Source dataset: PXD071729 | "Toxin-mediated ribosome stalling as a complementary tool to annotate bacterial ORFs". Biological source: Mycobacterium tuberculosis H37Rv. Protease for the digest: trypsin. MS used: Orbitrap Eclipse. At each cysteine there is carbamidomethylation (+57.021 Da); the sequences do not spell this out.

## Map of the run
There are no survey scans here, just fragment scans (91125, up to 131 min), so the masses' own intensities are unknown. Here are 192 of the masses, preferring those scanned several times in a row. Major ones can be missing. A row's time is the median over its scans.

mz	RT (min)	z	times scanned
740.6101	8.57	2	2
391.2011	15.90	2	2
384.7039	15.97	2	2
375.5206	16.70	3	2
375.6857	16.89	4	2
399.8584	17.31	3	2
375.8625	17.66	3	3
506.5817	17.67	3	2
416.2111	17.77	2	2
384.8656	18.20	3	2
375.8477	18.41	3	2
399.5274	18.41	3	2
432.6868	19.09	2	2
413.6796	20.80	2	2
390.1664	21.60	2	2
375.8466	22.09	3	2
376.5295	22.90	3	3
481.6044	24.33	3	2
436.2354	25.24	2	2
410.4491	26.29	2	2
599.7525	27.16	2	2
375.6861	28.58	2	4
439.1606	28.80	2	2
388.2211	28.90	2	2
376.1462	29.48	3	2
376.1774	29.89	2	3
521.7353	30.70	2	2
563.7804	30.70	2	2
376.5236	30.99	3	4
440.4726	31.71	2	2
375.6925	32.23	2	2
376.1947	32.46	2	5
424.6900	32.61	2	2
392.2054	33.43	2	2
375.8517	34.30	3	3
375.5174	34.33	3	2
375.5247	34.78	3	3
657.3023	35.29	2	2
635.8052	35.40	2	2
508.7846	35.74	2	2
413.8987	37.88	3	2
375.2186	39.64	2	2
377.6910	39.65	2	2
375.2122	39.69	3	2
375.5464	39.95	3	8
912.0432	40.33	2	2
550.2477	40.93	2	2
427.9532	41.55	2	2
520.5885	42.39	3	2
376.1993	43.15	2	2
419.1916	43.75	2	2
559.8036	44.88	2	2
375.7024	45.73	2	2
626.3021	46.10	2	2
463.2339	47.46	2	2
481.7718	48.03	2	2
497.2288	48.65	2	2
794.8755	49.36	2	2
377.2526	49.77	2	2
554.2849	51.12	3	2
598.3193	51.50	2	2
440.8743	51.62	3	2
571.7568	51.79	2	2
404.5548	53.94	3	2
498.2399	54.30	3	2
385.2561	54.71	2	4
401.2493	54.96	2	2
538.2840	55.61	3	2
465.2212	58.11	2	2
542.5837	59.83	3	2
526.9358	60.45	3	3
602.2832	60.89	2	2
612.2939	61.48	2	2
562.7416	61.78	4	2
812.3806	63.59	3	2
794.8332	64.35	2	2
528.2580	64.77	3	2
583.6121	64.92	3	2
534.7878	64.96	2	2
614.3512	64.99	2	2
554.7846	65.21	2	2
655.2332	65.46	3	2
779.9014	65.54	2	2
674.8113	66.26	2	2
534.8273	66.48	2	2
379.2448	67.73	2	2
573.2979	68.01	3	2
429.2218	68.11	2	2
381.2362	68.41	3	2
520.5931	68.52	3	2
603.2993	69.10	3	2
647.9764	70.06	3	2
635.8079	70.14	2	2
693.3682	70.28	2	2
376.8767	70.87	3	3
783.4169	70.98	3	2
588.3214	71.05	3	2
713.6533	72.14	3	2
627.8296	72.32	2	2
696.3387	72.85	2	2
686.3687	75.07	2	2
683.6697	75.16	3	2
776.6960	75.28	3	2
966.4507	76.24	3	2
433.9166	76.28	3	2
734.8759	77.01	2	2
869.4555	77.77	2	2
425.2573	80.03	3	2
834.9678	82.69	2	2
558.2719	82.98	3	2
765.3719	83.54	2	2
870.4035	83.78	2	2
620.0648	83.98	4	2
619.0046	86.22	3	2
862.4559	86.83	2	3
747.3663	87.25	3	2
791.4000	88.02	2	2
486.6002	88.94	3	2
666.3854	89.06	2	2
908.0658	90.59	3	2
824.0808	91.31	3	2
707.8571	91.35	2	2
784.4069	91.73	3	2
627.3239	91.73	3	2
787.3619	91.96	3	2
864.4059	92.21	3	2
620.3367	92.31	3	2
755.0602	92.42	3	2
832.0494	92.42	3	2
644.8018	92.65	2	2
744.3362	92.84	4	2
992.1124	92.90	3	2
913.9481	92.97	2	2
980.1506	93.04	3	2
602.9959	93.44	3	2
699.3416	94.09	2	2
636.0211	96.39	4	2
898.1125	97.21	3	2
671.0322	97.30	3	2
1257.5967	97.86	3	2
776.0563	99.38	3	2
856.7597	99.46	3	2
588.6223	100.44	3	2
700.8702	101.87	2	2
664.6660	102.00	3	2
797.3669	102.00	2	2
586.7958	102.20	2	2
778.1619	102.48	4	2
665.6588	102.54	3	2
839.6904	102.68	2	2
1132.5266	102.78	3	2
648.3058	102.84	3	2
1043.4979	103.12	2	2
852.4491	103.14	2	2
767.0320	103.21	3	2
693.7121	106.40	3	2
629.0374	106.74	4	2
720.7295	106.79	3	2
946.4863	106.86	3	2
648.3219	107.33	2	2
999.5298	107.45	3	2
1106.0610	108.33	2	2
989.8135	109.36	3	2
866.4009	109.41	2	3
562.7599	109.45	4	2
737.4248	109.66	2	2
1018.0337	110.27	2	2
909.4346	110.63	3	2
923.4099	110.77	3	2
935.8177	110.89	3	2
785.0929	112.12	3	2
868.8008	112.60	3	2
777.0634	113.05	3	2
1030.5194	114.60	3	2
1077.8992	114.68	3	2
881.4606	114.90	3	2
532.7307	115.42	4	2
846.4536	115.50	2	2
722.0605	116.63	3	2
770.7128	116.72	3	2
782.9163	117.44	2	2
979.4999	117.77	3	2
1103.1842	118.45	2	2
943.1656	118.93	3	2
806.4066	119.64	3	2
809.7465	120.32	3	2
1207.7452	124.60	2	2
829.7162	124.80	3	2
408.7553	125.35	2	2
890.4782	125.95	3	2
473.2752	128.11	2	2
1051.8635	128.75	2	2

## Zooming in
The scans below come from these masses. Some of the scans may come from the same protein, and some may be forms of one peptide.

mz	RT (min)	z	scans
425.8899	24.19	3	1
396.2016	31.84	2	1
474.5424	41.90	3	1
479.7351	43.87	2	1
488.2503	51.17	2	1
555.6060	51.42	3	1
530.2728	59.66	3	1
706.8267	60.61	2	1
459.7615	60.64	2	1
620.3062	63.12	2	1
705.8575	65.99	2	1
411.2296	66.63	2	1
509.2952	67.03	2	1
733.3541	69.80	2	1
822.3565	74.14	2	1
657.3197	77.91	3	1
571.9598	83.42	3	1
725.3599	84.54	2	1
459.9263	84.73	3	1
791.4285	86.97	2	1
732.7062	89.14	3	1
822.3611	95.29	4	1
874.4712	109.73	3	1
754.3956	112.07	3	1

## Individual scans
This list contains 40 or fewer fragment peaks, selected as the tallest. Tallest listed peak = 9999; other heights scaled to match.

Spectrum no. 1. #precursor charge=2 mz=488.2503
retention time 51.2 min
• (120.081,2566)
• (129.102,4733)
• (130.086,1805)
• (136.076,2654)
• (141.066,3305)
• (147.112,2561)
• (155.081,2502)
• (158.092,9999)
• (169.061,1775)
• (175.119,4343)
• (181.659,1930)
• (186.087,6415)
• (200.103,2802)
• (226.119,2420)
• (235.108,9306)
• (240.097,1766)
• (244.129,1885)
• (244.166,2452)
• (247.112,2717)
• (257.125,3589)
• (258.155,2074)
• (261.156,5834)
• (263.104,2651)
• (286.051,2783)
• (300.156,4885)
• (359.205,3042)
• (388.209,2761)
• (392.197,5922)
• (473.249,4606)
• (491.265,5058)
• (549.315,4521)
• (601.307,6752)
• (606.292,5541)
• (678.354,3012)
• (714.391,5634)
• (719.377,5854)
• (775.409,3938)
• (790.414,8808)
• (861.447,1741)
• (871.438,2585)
Peak annotations:
147.112: y1
261.156: y2
392.197: y3
491.265: y4
606.292: y5
719.377: y6
790.414: y7
861.447: y8
186.087: b2
257.125: b3
129.102: y1-H2O
130.086: y1-NH3
244.129: y2-NH3
169.061: b2-NH3
240.097: b3-NH3
158.092: a2
300.156: ALD internal
Best match: NAALDVMNK, 99%
Likely also present: DFLQNPSR (2+, m/z 488.75): y1 175.119, b2 263.104, y3 359.205, y4 473.249, y5 601.307, y6 714.391

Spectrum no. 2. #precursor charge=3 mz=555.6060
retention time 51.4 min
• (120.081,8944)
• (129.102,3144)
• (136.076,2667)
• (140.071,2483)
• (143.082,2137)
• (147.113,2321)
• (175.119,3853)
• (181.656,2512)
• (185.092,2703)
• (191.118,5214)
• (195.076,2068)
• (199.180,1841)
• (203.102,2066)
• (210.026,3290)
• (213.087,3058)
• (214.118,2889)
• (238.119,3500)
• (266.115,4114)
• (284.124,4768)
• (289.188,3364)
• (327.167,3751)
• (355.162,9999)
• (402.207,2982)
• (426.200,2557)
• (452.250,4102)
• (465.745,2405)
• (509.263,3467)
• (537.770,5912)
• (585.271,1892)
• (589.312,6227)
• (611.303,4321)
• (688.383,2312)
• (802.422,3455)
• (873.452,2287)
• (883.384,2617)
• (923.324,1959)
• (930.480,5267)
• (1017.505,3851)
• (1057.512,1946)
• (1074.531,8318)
Peak annotations:
147.113: y1
289.188: y3
452.250: y4
589.312: y5
688.383: y6
802.422: y7
873.452: y8
930.480: y9
465.745: y9++
1017.505: y10
509.263: y10++
1074.531: y11
537.770: y11++
611.303: y12++
129.102: y1-H2O
1057.512: y11-NH3
213.087: b2-H2O
284.124: b3-H2O
355.162: b4-H2O
426.200: b5-H2O
203.102: a2
143.082: AA internal
214.118: NV internal
120.081: F immonium
136.076: Y immonium
Best match: ETAAAFGSGANVHYAAK, 99%

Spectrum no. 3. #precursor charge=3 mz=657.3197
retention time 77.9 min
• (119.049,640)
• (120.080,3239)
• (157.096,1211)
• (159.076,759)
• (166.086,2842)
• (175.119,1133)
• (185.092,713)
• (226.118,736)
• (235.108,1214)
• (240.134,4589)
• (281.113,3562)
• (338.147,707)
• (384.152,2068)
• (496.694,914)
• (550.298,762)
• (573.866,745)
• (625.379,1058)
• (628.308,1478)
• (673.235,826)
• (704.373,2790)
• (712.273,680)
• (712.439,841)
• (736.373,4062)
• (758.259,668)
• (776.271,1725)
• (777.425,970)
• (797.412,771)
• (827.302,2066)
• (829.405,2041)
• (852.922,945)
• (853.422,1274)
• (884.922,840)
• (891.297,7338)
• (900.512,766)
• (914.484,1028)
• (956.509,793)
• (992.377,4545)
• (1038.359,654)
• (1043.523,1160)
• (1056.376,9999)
Peak annotations:
175.119: y1
550.298: y4
777.425: y6
914.484: y7
1043.523: y8
736.373: y12++
829.405: y14++
628.308: y16+++
185.092: b2
704.373: y12-CH4SO++
884.922: y15-NH3++
157.096: a2
120.080: F immonium
Best match: SPQGEPM(ox)ALEHNIFVER, 99%

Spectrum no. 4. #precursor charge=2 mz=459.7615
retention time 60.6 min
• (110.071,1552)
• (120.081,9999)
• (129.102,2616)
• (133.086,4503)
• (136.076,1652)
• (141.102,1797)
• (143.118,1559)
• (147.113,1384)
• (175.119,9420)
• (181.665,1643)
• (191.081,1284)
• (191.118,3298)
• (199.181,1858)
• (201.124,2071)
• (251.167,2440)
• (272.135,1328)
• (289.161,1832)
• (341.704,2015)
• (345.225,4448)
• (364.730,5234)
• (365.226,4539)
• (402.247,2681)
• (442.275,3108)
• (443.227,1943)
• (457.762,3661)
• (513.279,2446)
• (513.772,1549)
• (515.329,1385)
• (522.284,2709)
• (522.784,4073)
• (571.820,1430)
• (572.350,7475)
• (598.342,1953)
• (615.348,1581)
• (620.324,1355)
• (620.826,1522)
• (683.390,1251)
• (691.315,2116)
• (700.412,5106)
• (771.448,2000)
Peak annotations:
175.119: y1
289.161: y2
402.247: y3
515.329: y4
572.350: y5
700.412: y6
771.448: y7
272.135: y2-NH3
683.390: y6-NH3
191.118: a2
120.081: F immonium
Best match: FAQGLLNR, 99%

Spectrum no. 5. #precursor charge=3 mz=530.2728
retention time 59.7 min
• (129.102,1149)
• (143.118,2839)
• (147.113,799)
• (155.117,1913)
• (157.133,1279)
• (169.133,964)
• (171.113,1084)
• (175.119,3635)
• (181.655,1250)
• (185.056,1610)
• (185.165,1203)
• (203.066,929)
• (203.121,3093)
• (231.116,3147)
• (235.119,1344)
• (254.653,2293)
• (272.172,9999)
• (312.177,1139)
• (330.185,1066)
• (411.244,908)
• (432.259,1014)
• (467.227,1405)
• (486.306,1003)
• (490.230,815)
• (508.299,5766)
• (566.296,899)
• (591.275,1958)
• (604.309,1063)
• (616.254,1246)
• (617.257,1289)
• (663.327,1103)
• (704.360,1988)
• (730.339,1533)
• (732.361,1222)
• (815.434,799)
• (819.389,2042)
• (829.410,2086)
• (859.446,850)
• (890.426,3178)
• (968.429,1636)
Peak annotations:
175.119: y1
312.177: y2
411.244: y3
508.299: y4
254.653: y4++
467.227: b4
566.296: b5
968.429: b9
Best match: TDLHVTEGDLPVHR, 99%
Likely also present: GLADLTDAER (2+, m/z 530.77): b2 171.113, y4 490.230, y5 591.275, y6 704.360, y7 819.389, y8 890.426

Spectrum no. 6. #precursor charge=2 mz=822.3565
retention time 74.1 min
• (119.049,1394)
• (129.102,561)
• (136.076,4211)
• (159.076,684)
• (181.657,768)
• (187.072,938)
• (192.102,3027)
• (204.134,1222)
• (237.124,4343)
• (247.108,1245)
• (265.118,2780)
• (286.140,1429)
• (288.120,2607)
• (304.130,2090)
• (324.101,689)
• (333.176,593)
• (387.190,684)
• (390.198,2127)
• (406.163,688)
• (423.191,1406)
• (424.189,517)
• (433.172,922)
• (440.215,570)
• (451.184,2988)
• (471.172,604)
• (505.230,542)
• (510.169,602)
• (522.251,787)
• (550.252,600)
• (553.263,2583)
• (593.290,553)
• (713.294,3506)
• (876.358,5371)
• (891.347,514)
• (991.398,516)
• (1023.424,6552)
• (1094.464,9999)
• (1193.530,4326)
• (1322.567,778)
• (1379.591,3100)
Peak annotations:
204.134: y2
333.176: y3
390.198: y4
553.263: y5
713.294: y6
876.358: y7
1023.424: y8
1094.464: y9
1193.530: y10
1322.567: y11
1379.591: y12
265.118: b2
451.184: b4
550.252: b5
129.102: y1-H2O
247.108: b2-H2O
304.130: b3-H2O
433.172: b4-H2O
237.124: a2
159.076: TG internal
187.072: GE internal
286.140: GEV internal
288.120: TGE internal
324.101: YC internal
387.190: TGEV internal
471.172: FYC internal
510.169: CYGE internal
136.076: Y immonium
Best match: YTGEVAFYCYGEGK, 99%

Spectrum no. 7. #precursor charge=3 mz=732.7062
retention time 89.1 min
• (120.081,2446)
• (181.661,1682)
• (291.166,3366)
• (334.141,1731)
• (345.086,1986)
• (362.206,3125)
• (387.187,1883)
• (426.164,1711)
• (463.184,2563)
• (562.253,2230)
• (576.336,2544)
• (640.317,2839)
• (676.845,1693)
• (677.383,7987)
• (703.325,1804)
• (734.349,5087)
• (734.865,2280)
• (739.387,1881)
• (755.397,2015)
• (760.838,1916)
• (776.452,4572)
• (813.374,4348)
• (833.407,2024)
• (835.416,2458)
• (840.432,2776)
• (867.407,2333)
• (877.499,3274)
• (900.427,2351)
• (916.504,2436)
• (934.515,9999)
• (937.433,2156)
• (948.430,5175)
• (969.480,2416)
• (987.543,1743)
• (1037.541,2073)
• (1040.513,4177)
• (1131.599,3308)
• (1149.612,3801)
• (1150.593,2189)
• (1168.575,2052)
Peak annotations:
291.166: y3
362.206: y4
576.336: y6
677.383: y7
776.452: y8
877.499: y9
934.515: y10
1149.612: y13
334.141: b3
463.184: b4
562.253: b5
833.407: b8
948.430: b9
916.504: y10-H2O
987.543: y11-H2O
1131.599: y13-H2O
387.187: TAVD internal
120.081: F immonium
Best match: FGEEVTAVDVGSAGTVTTLASGK, 99%

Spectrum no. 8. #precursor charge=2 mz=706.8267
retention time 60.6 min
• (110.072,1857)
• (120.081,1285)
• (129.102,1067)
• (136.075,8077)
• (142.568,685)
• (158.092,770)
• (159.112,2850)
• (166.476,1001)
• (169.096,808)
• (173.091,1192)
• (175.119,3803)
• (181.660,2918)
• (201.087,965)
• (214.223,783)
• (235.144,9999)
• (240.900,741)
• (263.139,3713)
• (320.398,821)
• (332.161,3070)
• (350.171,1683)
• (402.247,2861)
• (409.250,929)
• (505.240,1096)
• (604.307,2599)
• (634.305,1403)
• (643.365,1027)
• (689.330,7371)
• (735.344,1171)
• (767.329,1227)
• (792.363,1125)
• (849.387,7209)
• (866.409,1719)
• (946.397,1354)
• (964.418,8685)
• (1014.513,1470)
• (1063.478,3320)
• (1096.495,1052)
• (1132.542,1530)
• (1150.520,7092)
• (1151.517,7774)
Peak annotations:
175.119: y1
402.247: y3
604.307: y5
735.344: y6
792.363: y7
849.387: y8
964.418: y9
1063.478: y10
1150.520: y11
263.139: b2
350.171: b3
158.092: y1-NH3
946.397: y9-H2O
332.161: b3-H2O
235.144: a2
136.075: Y immonium
1151.517: y11 isotope
Best match: YVSVDGGMSDNIR, 99%

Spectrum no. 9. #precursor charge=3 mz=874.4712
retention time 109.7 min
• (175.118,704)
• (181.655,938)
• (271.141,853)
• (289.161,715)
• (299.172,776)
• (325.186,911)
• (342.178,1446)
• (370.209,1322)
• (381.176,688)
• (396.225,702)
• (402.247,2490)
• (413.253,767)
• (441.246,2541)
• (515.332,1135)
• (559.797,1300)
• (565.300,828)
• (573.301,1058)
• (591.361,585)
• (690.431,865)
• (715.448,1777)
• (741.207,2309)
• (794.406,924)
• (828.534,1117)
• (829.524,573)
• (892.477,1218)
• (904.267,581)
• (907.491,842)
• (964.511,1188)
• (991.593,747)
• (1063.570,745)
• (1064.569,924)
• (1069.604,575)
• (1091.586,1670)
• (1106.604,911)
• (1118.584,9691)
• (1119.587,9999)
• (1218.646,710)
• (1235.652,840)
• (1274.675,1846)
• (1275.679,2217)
Peak annotations:
175.118: y1
591.361: y5
690.431: y6
1118.584: y10
559.797: y10++
1274.675: y12
1275.679: y27++
299.172: b4
370.209: b5
441.246: b6
413.253: a6
381.176: PPAD internal
565.300: PPADAL internal
1119.587: y10 isotope
Best match: AAVGAAPPADALTGALGVPESDVVIFGR, 90%

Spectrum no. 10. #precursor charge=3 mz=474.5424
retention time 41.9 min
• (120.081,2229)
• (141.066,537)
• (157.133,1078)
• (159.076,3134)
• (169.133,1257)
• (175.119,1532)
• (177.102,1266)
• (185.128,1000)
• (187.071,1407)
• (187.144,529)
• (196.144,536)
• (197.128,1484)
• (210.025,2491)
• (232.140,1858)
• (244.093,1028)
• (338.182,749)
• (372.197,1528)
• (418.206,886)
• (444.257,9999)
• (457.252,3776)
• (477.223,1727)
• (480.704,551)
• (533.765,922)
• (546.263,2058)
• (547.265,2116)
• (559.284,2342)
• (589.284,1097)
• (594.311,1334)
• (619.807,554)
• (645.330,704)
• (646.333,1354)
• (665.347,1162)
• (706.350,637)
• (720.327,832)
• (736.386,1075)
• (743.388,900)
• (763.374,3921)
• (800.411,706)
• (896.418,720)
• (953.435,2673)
Peak annotations:
175.119: y1
338.182: y2
589.284: y4
720.327: y5
480.704: y7-H2O++
Best match: QLSDEEMNHYR, 90%
Likely also present: DAGFDPTAR (2+, m/z 475.22): b2 187.071, b3 244.093, y4 444.257, y5 559.284, y6 706.350, y7 763.374

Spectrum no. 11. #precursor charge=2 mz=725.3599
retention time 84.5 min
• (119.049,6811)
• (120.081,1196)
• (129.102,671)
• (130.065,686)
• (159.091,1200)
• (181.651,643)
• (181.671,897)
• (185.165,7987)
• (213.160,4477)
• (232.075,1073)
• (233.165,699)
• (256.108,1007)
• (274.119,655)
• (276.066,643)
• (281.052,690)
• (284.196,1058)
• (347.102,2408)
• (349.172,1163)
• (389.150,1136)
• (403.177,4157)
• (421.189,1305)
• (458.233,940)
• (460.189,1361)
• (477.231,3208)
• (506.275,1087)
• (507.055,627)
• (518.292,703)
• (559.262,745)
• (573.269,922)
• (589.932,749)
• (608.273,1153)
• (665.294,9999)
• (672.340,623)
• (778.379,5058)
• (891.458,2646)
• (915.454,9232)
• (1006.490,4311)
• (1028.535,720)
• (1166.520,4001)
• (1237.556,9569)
Peak annotations:
349.172: y3
477.231: y5
608.273: y6
665.294: y7
778.379: y8
891.458: y9
1006.490: y10
1166.520: y11
1237.556: y12
213.160: b2
284.196: b3
672.340: b6
129.102: y1-H2O
185.165: a2
232.075: AC internal
276.066: CD internal
347.102: ACD internal
389.150: CDL internal
460.189: ACDL internal
Best match: LVACDLIGMGASDK, 99%

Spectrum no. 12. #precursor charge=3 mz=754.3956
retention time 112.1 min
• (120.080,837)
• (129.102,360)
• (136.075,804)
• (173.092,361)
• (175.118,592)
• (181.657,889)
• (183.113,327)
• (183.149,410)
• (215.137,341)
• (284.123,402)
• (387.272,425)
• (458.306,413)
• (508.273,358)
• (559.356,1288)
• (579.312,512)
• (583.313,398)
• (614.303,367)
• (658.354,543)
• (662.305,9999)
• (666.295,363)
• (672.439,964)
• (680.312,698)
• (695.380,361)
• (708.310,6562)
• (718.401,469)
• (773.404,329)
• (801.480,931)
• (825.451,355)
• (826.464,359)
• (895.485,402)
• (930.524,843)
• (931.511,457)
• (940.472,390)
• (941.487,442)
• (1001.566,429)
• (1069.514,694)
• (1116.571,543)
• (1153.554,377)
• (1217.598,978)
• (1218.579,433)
Peak annotations:
175.118: y1
387.272: y3
458.306: y4
559.356: y5
672.439: y6
801.480: y7
930.524: y8
1001.566: y9
1116.571: y10
614.303: b6
695.380: b7-H2O
895.485: b9-H2O
Best match: IADQSVVVTMTDAEELTAVIR, 99%

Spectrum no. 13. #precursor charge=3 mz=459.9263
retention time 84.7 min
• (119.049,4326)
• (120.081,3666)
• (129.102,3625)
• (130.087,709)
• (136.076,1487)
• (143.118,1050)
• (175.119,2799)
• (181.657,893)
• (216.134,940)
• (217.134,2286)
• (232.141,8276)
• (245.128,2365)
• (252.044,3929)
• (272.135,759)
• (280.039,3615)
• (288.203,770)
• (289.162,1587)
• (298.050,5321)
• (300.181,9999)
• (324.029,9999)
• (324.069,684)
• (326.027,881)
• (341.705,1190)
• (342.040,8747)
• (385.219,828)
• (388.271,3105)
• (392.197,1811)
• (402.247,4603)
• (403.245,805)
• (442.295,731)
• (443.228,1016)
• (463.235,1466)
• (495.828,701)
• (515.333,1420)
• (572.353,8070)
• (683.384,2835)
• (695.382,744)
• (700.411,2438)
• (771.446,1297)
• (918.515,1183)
Against scan 4, the neutral mass is about 459.25 Da heavier. Recurring here: that scan's y1, y2, y3, y4, y5, y6 and y7.
Peak annotations:
175.119: y1
289.162: y2
402.247: y3
515.333: y4
572.353: y5
700.411: y6
771.446: y7
918.515: y8
216.134: b2
272.135: y2-NH3
385.219: y3-NH3
683.384: y6-NH3
443.228: b4-NH3
392.197: PFF internal
463.235: PFFA internal
120.081: F immonium
Best match: SKPFFAQGLLNR, 99%

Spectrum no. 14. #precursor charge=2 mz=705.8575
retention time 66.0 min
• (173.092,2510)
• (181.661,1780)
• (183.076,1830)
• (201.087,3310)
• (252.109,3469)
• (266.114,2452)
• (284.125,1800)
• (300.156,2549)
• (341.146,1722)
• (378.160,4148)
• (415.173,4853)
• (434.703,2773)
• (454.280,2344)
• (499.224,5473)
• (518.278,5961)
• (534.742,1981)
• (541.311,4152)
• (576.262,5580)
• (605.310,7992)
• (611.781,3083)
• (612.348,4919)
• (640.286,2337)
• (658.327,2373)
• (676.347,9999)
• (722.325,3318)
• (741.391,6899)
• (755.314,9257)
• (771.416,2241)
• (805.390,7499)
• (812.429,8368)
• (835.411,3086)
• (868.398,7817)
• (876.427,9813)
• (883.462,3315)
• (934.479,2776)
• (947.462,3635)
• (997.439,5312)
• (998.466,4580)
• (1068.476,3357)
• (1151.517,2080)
Peak annotations:
722.325: y6
835.411: y7
998.466: y8
201.087: b2
300.156: b3
658.327: y6-CH4SO
771.416: y7-CH4SO
934.479: y8-CH4SO
183.076: b2-H2O
173.092: a2
Best match: EAVLYLTGM(ox)NQR, 90%
Likely also present: NHYPQDIEATAAEASPM(ox)VR (3+, m/z 706.00): b2 252.109, b3 415.173, y4 518.278, y5 605.310, b5 640.286, y6 676.347, b6 755.314, y7 805.390, b7 868.398, y8 876.427, y9 947.462, b8 997.439, b9 1068.476

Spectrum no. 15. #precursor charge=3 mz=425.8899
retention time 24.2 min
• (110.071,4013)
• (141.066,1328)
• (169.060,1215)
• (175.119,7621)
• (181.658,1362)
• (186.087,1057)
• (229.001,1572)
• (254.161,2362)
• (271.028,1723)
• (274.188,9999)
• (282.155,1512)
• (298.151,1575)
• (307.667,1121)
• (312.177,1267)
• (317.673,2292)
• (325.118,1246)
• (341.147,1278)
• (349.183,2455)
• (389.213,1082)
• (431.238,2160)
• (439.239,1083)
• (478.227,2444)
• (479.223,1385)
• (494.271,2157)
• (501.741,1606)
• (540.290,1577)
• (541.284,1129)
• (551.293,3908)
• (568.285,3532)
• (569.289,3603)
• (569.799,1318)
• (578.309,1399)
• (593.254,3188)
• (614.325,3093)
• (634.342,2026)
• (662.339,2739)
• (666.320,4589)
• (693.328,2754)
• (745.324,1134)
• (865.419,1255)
Peak annotations:
175.119: y1
274.188: y2
389.213: y3
614.325: y5
307.667: y5++
569.799: y10++
662.339: b6
501.741: b9++
634.342: a6
341.147: PQD internal
110.071: H immonium
Best match: HERPAAPQDVR, 99%
Likely also present: RPQGELDESSR (3+, m/z 425.21): b2 254.161, y3 349.183, b4 439.239, y4 478.227, b5 568.285, y5 593.254

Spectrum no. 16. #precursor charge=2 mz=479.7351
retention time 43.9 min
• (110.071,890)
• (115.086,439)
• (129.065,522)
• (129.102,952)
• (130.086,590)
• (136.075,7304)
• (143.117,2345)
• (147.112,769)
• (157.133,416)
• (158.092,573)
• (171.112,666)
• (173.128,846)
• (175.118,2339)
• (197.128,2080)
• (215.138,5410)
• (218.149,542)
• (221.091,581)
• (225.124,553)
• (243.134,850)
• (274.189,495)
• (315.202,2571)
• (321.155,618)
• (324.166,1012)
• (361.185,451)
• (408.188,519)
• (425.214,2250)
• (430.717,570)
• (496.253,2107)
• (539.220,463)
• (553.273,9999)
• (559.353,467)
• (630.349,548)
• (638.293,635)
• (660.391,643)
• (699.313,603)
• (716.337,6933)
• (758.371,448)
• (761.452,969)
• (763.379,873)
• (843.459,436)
Peak annotations:
175.118: y1
425.214: y3
496.253: y4
553.273: y5
716.337: y6
243.134: b2
158.092: y1-NH3
321.155: y2-NH3
408.188: y3-NH3
699.313: y6-NH3
225.124: b2-H2O
215.138: a2
129.065: GA internal
221.091: YG internal
136.075: Y immonium
Best match: ELYGASYR, 99%

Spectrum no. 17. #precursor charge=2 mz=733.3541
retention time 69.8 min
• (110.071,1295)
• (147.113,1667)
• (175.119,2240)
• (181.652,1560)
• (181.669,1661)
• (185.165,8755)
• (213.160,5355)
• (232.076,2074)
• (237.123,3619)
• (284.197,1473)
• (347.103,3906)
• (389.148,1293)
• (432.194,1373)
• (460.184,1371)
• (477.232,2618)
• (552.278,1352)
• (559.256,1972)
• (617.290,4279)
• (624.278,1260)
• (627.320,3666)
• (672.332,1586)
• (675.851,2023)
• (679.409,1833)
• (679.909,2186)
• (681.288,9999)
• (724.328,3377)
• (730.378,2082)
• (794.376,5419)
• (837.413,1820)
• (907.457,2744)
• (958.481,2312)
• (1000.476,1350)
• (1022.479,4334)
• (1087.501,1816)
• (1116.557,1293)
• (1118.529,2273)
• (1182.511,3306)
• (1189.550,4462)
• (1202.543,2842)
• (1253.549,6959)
Compared with scan 11, the neutral mass is about 15.99 Da heavier. Recurring here: scan 11's b2, b3, b6 and y5. Shifted by that mass: scan 11's y7 to 681.288, y8 to 794.376, y9 to 907.457, y10 to 1022.479, y11 to 1182.511.
Peak annotations:
147.113: y1
477.232: y5
681.288: y7
794.376: y8
907.457: y9
1022.479: y10
1182.511: y11
1253.549: y12
213.160: b2
284.197: b3
559.256: b5
672.332: b6
617.290: y7-CH4SO
730.378: y8-CH4SO
958.481: y10-CH4SO
1189.550: y12-CH4SO
185.165: a2
232.076: AC internal
347.103: ACD internal
389.148: CDL internal
460.184: ACDL internal
Best match: LVACDLIGM(ox)GASDK, 99%
Likely also present: TYDSYLGDDYVR (2+, m/z 733.83): y1 175.119, y4 552.278, y6 724.328, y7 837.413, y8 1000.476, y9 1087.501

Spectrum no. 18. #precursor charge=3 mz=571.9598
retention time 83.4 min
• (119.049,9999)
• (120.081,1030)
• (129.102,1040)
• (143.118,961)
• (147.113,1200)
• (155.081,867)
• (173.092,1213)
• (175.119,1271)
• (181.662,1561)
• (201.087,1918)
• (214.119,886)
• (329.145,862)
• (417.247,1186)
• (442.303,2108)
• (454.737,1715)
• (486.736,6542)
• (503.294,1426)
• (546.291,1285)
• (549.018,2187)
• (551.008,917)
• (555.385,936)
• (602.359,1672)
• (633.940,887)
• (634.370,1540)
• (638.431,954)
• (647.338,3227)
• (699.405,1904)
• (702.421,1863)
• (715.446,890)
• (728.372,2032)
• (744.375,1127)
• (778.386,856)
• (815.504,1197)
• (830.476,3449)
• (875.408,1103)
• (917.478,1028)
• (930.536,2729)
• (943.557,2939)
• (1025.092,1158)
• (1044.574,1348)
Peak annotations:
175.119: y1
417.247: y3
546.291: y4
647.338: y5
778.386: y6
634.370: b7
Best match: AGVGHIVVDSMTEIER at M+1, 90%

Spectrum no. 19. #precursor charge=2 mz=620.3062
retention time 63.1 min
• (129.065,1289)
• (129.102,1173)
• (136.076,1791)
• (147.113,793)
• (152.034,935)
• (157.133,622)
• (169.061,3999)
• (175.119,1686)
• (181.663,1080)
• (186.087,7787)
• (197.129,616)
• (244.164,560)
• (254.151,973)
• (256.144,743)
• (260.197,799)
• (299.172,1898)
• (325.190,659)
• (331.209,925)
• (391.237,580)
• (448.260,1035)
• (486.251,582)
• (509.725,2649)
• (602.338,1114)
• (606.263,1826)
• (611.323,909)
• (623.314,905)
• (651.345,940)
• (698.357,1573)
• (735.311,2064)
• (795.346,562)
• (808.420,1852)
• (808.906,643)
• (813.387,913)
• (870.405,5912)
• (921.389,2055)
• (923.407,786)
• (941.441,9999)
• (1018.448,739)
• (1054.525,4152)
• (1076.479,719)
Peak annotations:
147.113: y1
260.197: y2
391.237: y3
448.260: y4
611.323: y5
698.357: y6
813.387: y7
870.405: y8
941.441: y9
1054.525: y10
186.087: b2
299.172: b3
129.102: y1-H2O
169.061: b2-NH3
1076.479: b11-NH3
129.065: AG internal
136.076: Y immonium
Best match: GQIAGDSYGMLK, 99%
Likely also present: YGPWECDGVR (2+, m/z 619.77): y1 175.119, y3 331.209, y5 606.263, y6 735.311, y7 921.389, y8 1018.448

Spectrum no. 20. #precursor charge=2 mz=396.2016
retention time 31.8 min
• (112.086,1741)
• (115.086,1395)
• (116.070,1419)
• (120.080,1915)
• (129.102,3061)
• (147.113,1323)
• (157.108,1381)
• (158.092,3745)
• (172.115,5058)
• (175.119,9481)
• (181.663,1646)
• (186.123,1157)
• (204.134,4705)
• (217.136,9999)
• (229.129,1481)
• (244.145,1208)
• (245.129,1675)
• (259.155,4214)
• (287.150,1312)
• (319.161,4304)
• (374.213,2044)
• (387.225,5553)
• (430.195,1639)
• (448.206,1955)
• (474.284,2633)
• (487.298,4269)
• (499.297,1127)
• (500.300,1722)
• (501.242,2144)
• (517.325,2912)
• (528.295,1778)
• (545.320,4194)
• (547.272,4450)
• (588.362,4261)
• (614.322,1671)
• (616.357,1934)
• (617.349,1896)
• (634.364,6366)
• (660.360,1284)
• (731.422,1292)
Peak annotations:
147.113: y1
204.134: y2
319.161: y3
448.206: y4
547.272: y5
660.360: y6
245.129: b2
129.102: y1-H2O
186.123: y2-H2O
430.195: y4-H2O
217.136: a2
Best match: MIVEDGK, 99%
Likely also present: RFLGAAR (2+, m/z 395.74): y1 175.119, y4 374.213, b4 474.284, y5 487.298, b5 545.320, b6 616.357, y6 634.364

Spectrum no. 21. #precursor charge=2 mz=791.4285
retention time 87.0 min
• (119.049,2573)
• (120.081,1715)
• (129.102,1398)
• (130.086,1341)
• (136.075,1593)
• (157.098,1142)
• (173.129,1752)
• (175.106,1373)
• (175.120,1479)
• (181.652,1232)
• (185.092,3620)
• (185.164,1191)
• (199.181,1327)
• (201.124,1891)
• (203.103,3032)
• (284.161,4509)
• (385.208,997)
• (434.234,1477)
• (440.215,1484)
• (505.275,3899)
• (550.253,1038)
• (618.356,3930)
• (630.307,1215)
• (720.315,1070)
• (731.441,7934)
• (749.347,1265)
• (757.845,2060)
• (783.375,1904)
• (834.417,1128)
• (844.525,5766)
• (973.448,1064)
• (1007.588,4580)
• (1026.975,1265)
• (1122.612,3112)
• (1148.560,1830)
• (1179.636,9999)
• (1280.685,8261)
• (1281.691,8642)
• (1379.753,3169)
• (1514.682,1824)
Peak annotations:
175.120: y1
434.234: y4
505.275: y5
618.356: y6
731.441: y7
844.525: y8
1007.588: y9
1122.612: y10
1179.636: y11
1280.685: y12
1379.753: y13
203.103: b2
185.092: b2-H2O
284.161: b3-H2O
385.208: b4-H2O
720.315: b7-H2O
175.106: a2
173.129: TV-CO internal
201.124: TV internal
136.075: Y immonium
1281.691: y12 isotope
Best match: TTVTGDYIIIATGTR, 99%

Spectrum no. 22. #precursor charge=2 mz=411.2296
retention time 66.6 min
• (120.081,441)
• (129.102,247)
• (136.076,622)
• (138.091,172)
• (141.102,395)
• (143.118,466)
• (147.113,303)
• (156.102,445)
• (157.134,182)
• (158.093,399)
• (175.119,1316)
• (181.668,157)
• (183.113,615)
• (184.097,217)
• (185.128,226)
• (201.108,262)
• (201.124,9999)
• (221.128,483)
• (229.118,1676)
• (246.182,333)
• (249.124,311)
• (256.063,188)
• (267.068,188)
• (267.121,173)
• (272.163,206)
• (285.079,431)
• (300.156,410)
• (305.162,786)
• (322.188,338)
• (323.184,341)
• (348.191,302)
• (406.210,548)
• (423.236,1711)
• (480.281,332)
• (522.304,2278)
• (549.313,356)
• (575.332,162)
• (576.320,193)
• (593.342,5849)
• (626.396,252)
Peak annotations:
175.119: y1
322.188: y2
423.236: y3
522.304: y4
593.342: y5
229.118: b2
300.156: b3
158.093: y1-NH3
305.162: y2-NH3
406.210: y3-NH3
575.332: y5-H2O
576.320: y5-NH3
201.124: a2
272.163: a3
157.134: LA-CO internal
185.128: LA internal
221.128: TF-CO internal
249.124: TF internal
348.191: VTF internal
120.081: F immonium
Best match: DLAVTFR, 99%

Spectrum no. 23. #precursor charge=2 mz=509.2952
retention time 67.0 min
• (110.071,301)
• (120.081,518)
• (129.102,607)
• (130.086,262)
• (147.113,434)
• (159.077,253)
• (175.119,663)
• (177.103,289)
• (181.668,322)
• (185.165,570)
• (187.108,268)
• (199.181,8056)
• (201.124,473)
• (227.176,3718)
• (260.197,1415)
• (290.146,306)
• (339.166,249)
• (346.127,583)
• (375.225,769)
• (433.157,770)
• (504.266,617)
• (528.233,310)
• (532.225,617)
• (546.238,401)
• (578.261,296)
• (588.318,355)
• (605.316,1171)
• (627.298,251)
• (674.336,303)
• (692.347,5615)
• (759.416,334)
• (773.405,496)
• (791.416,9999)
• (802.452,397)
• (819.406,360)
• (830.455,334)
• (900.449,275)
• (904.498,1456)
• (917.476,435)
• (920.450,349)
Peak annotations:
147.113: y1
260.197: y2
375.225: y3
504.266: y4
605.316: y5
692.347: y6
791.416: y7
904.498: y8
227.176: b2
129.102: y1-H2O
130.086: y1-NH3
674.336: y6-H2O
773.405: y7-H2O
199.181: a2
187.108: VS internal
346.127: TED internal
433.157: STED internal
Best match: LLVSTEDLK, 99%

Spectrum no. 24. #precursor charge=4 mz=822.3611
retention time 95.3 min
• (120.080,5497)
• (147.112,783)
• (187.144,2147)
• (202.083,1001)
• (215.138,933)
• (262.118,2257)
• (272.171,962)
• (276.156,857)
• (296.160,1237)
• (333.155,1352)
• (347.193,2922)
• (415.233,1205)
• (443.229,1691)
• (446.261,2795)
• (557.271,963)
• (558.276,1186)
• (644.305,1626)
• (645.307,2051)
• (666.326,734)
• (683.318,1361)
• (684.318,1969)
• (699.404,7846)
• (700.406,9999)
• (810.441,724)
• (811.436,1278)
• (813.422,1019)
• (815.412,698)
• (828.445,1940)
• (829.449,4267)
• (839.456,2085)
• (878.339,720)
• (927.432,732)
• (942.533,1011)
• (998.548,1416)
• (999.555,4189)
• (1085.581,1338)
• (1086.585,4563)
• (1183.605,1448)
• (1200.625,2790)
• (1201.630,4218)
Peak annotations:
272.171: y2
839.456: y7
215.138: b2
187.144: a2
120.080: F immonium
Best match: TLLGEADTAEHGHDDEYDEFSDPNAWVPR, 60%

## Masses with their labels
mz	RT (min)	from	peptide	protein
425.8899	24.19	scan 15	HERPAAPQDVR	purT
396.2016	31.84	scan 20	MIVEDGK	Rv3661
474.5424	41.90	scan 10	QLSDEEMNHYR	dhaA
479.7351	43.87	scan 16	ELYGASYR	sthA
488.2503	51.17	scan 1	NAALDVMNK	sthA
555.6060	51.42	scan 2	ETAAAFGSGANVHYAAK	lysA
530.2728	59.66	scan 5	TDLHVTEGDLPVHR	adhA
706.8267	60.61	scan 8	YVSVDGGMSDNIR	lysA
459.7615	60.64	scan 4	FAQGLLNR	Rv3661
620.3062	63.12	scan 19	GQIAGDSYGMLK	sthA
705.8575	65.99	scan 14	EAVLYLTGM(ox)NQR	sthA
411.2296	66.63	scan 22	DLAVTFR	sthA (or a close relative)
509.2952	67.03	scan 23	LLVSTEDLK	sthA
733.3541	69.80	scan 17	LVACDLIGM(ox)GASDK	dhaA
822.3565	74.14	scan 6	YTGEVAFYCYGEGK	Rv3661
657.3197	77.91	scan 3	SPQGEPM(ox)ALEHNIFVER	dhaA
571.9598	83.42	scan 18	AGVGHIVVDSMTEIER at M+1	lysA
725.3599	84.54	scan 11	LVACDLIGMGASDK	dhaA
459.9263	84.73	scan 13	SKPFFAQGLLNR	Rv3661
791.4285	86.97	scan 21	TTVTGDYIIIATGTR	sthA
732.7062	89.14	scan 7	FGEEVTAVDVGSAGTVTTLASGK	sthA
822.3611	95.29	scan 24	TLLGEADTAEHGHDDEYDEFSDPNAWVPR (uncertain)	Rv0634A, if the peptide is right
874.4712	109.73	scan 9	AAVGAAPPADALTGALGVPESDVVIFGR	purT
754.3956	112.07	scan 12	IADQSVVVTMTDAEELTAVIR	purT

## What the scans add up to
- Scans 1, 7, 14, 16, 19, 21, 22 and 23: 8 peptides of Probable soluble pyridine nucleotide transhydrogenase (sthA, P9WHH5). These scans cover residues 55-74, 134-148, 228-257, 384-404 and 451-459 of its 468 residues. 1 of the peptides could also come from a close relative.
- Scans 2, 8 and 18: 3 peptides of Diaminopimelate decarboxylase (lysA, P9WIU7). These scans cover residues 56-72, 129-144 and 332-344 of its 447 residues.
- Scans 3, 10, 11 and 17: 3 peptides of Haloalkane dehalogenase 3 (dhaA, P9WMR9). These scans cover residues 59-72, 157-173 and 182-192 of its 300 residues.
- Scans 4, 6, 13 and 20: 4 peptides of Probable phosphatase Rv3661 (Rv3661, P9WGJ1). These scans cover residues 46-57 and 161-181 of its 287 residues.
- Scans 9, 12 and 15: 3 peptides of Phosphoribosylglycinamide formyltransferase 2 (purT, P95197). These scans cover residues 16-26, 65-85 and 359-386 of its 419 residues.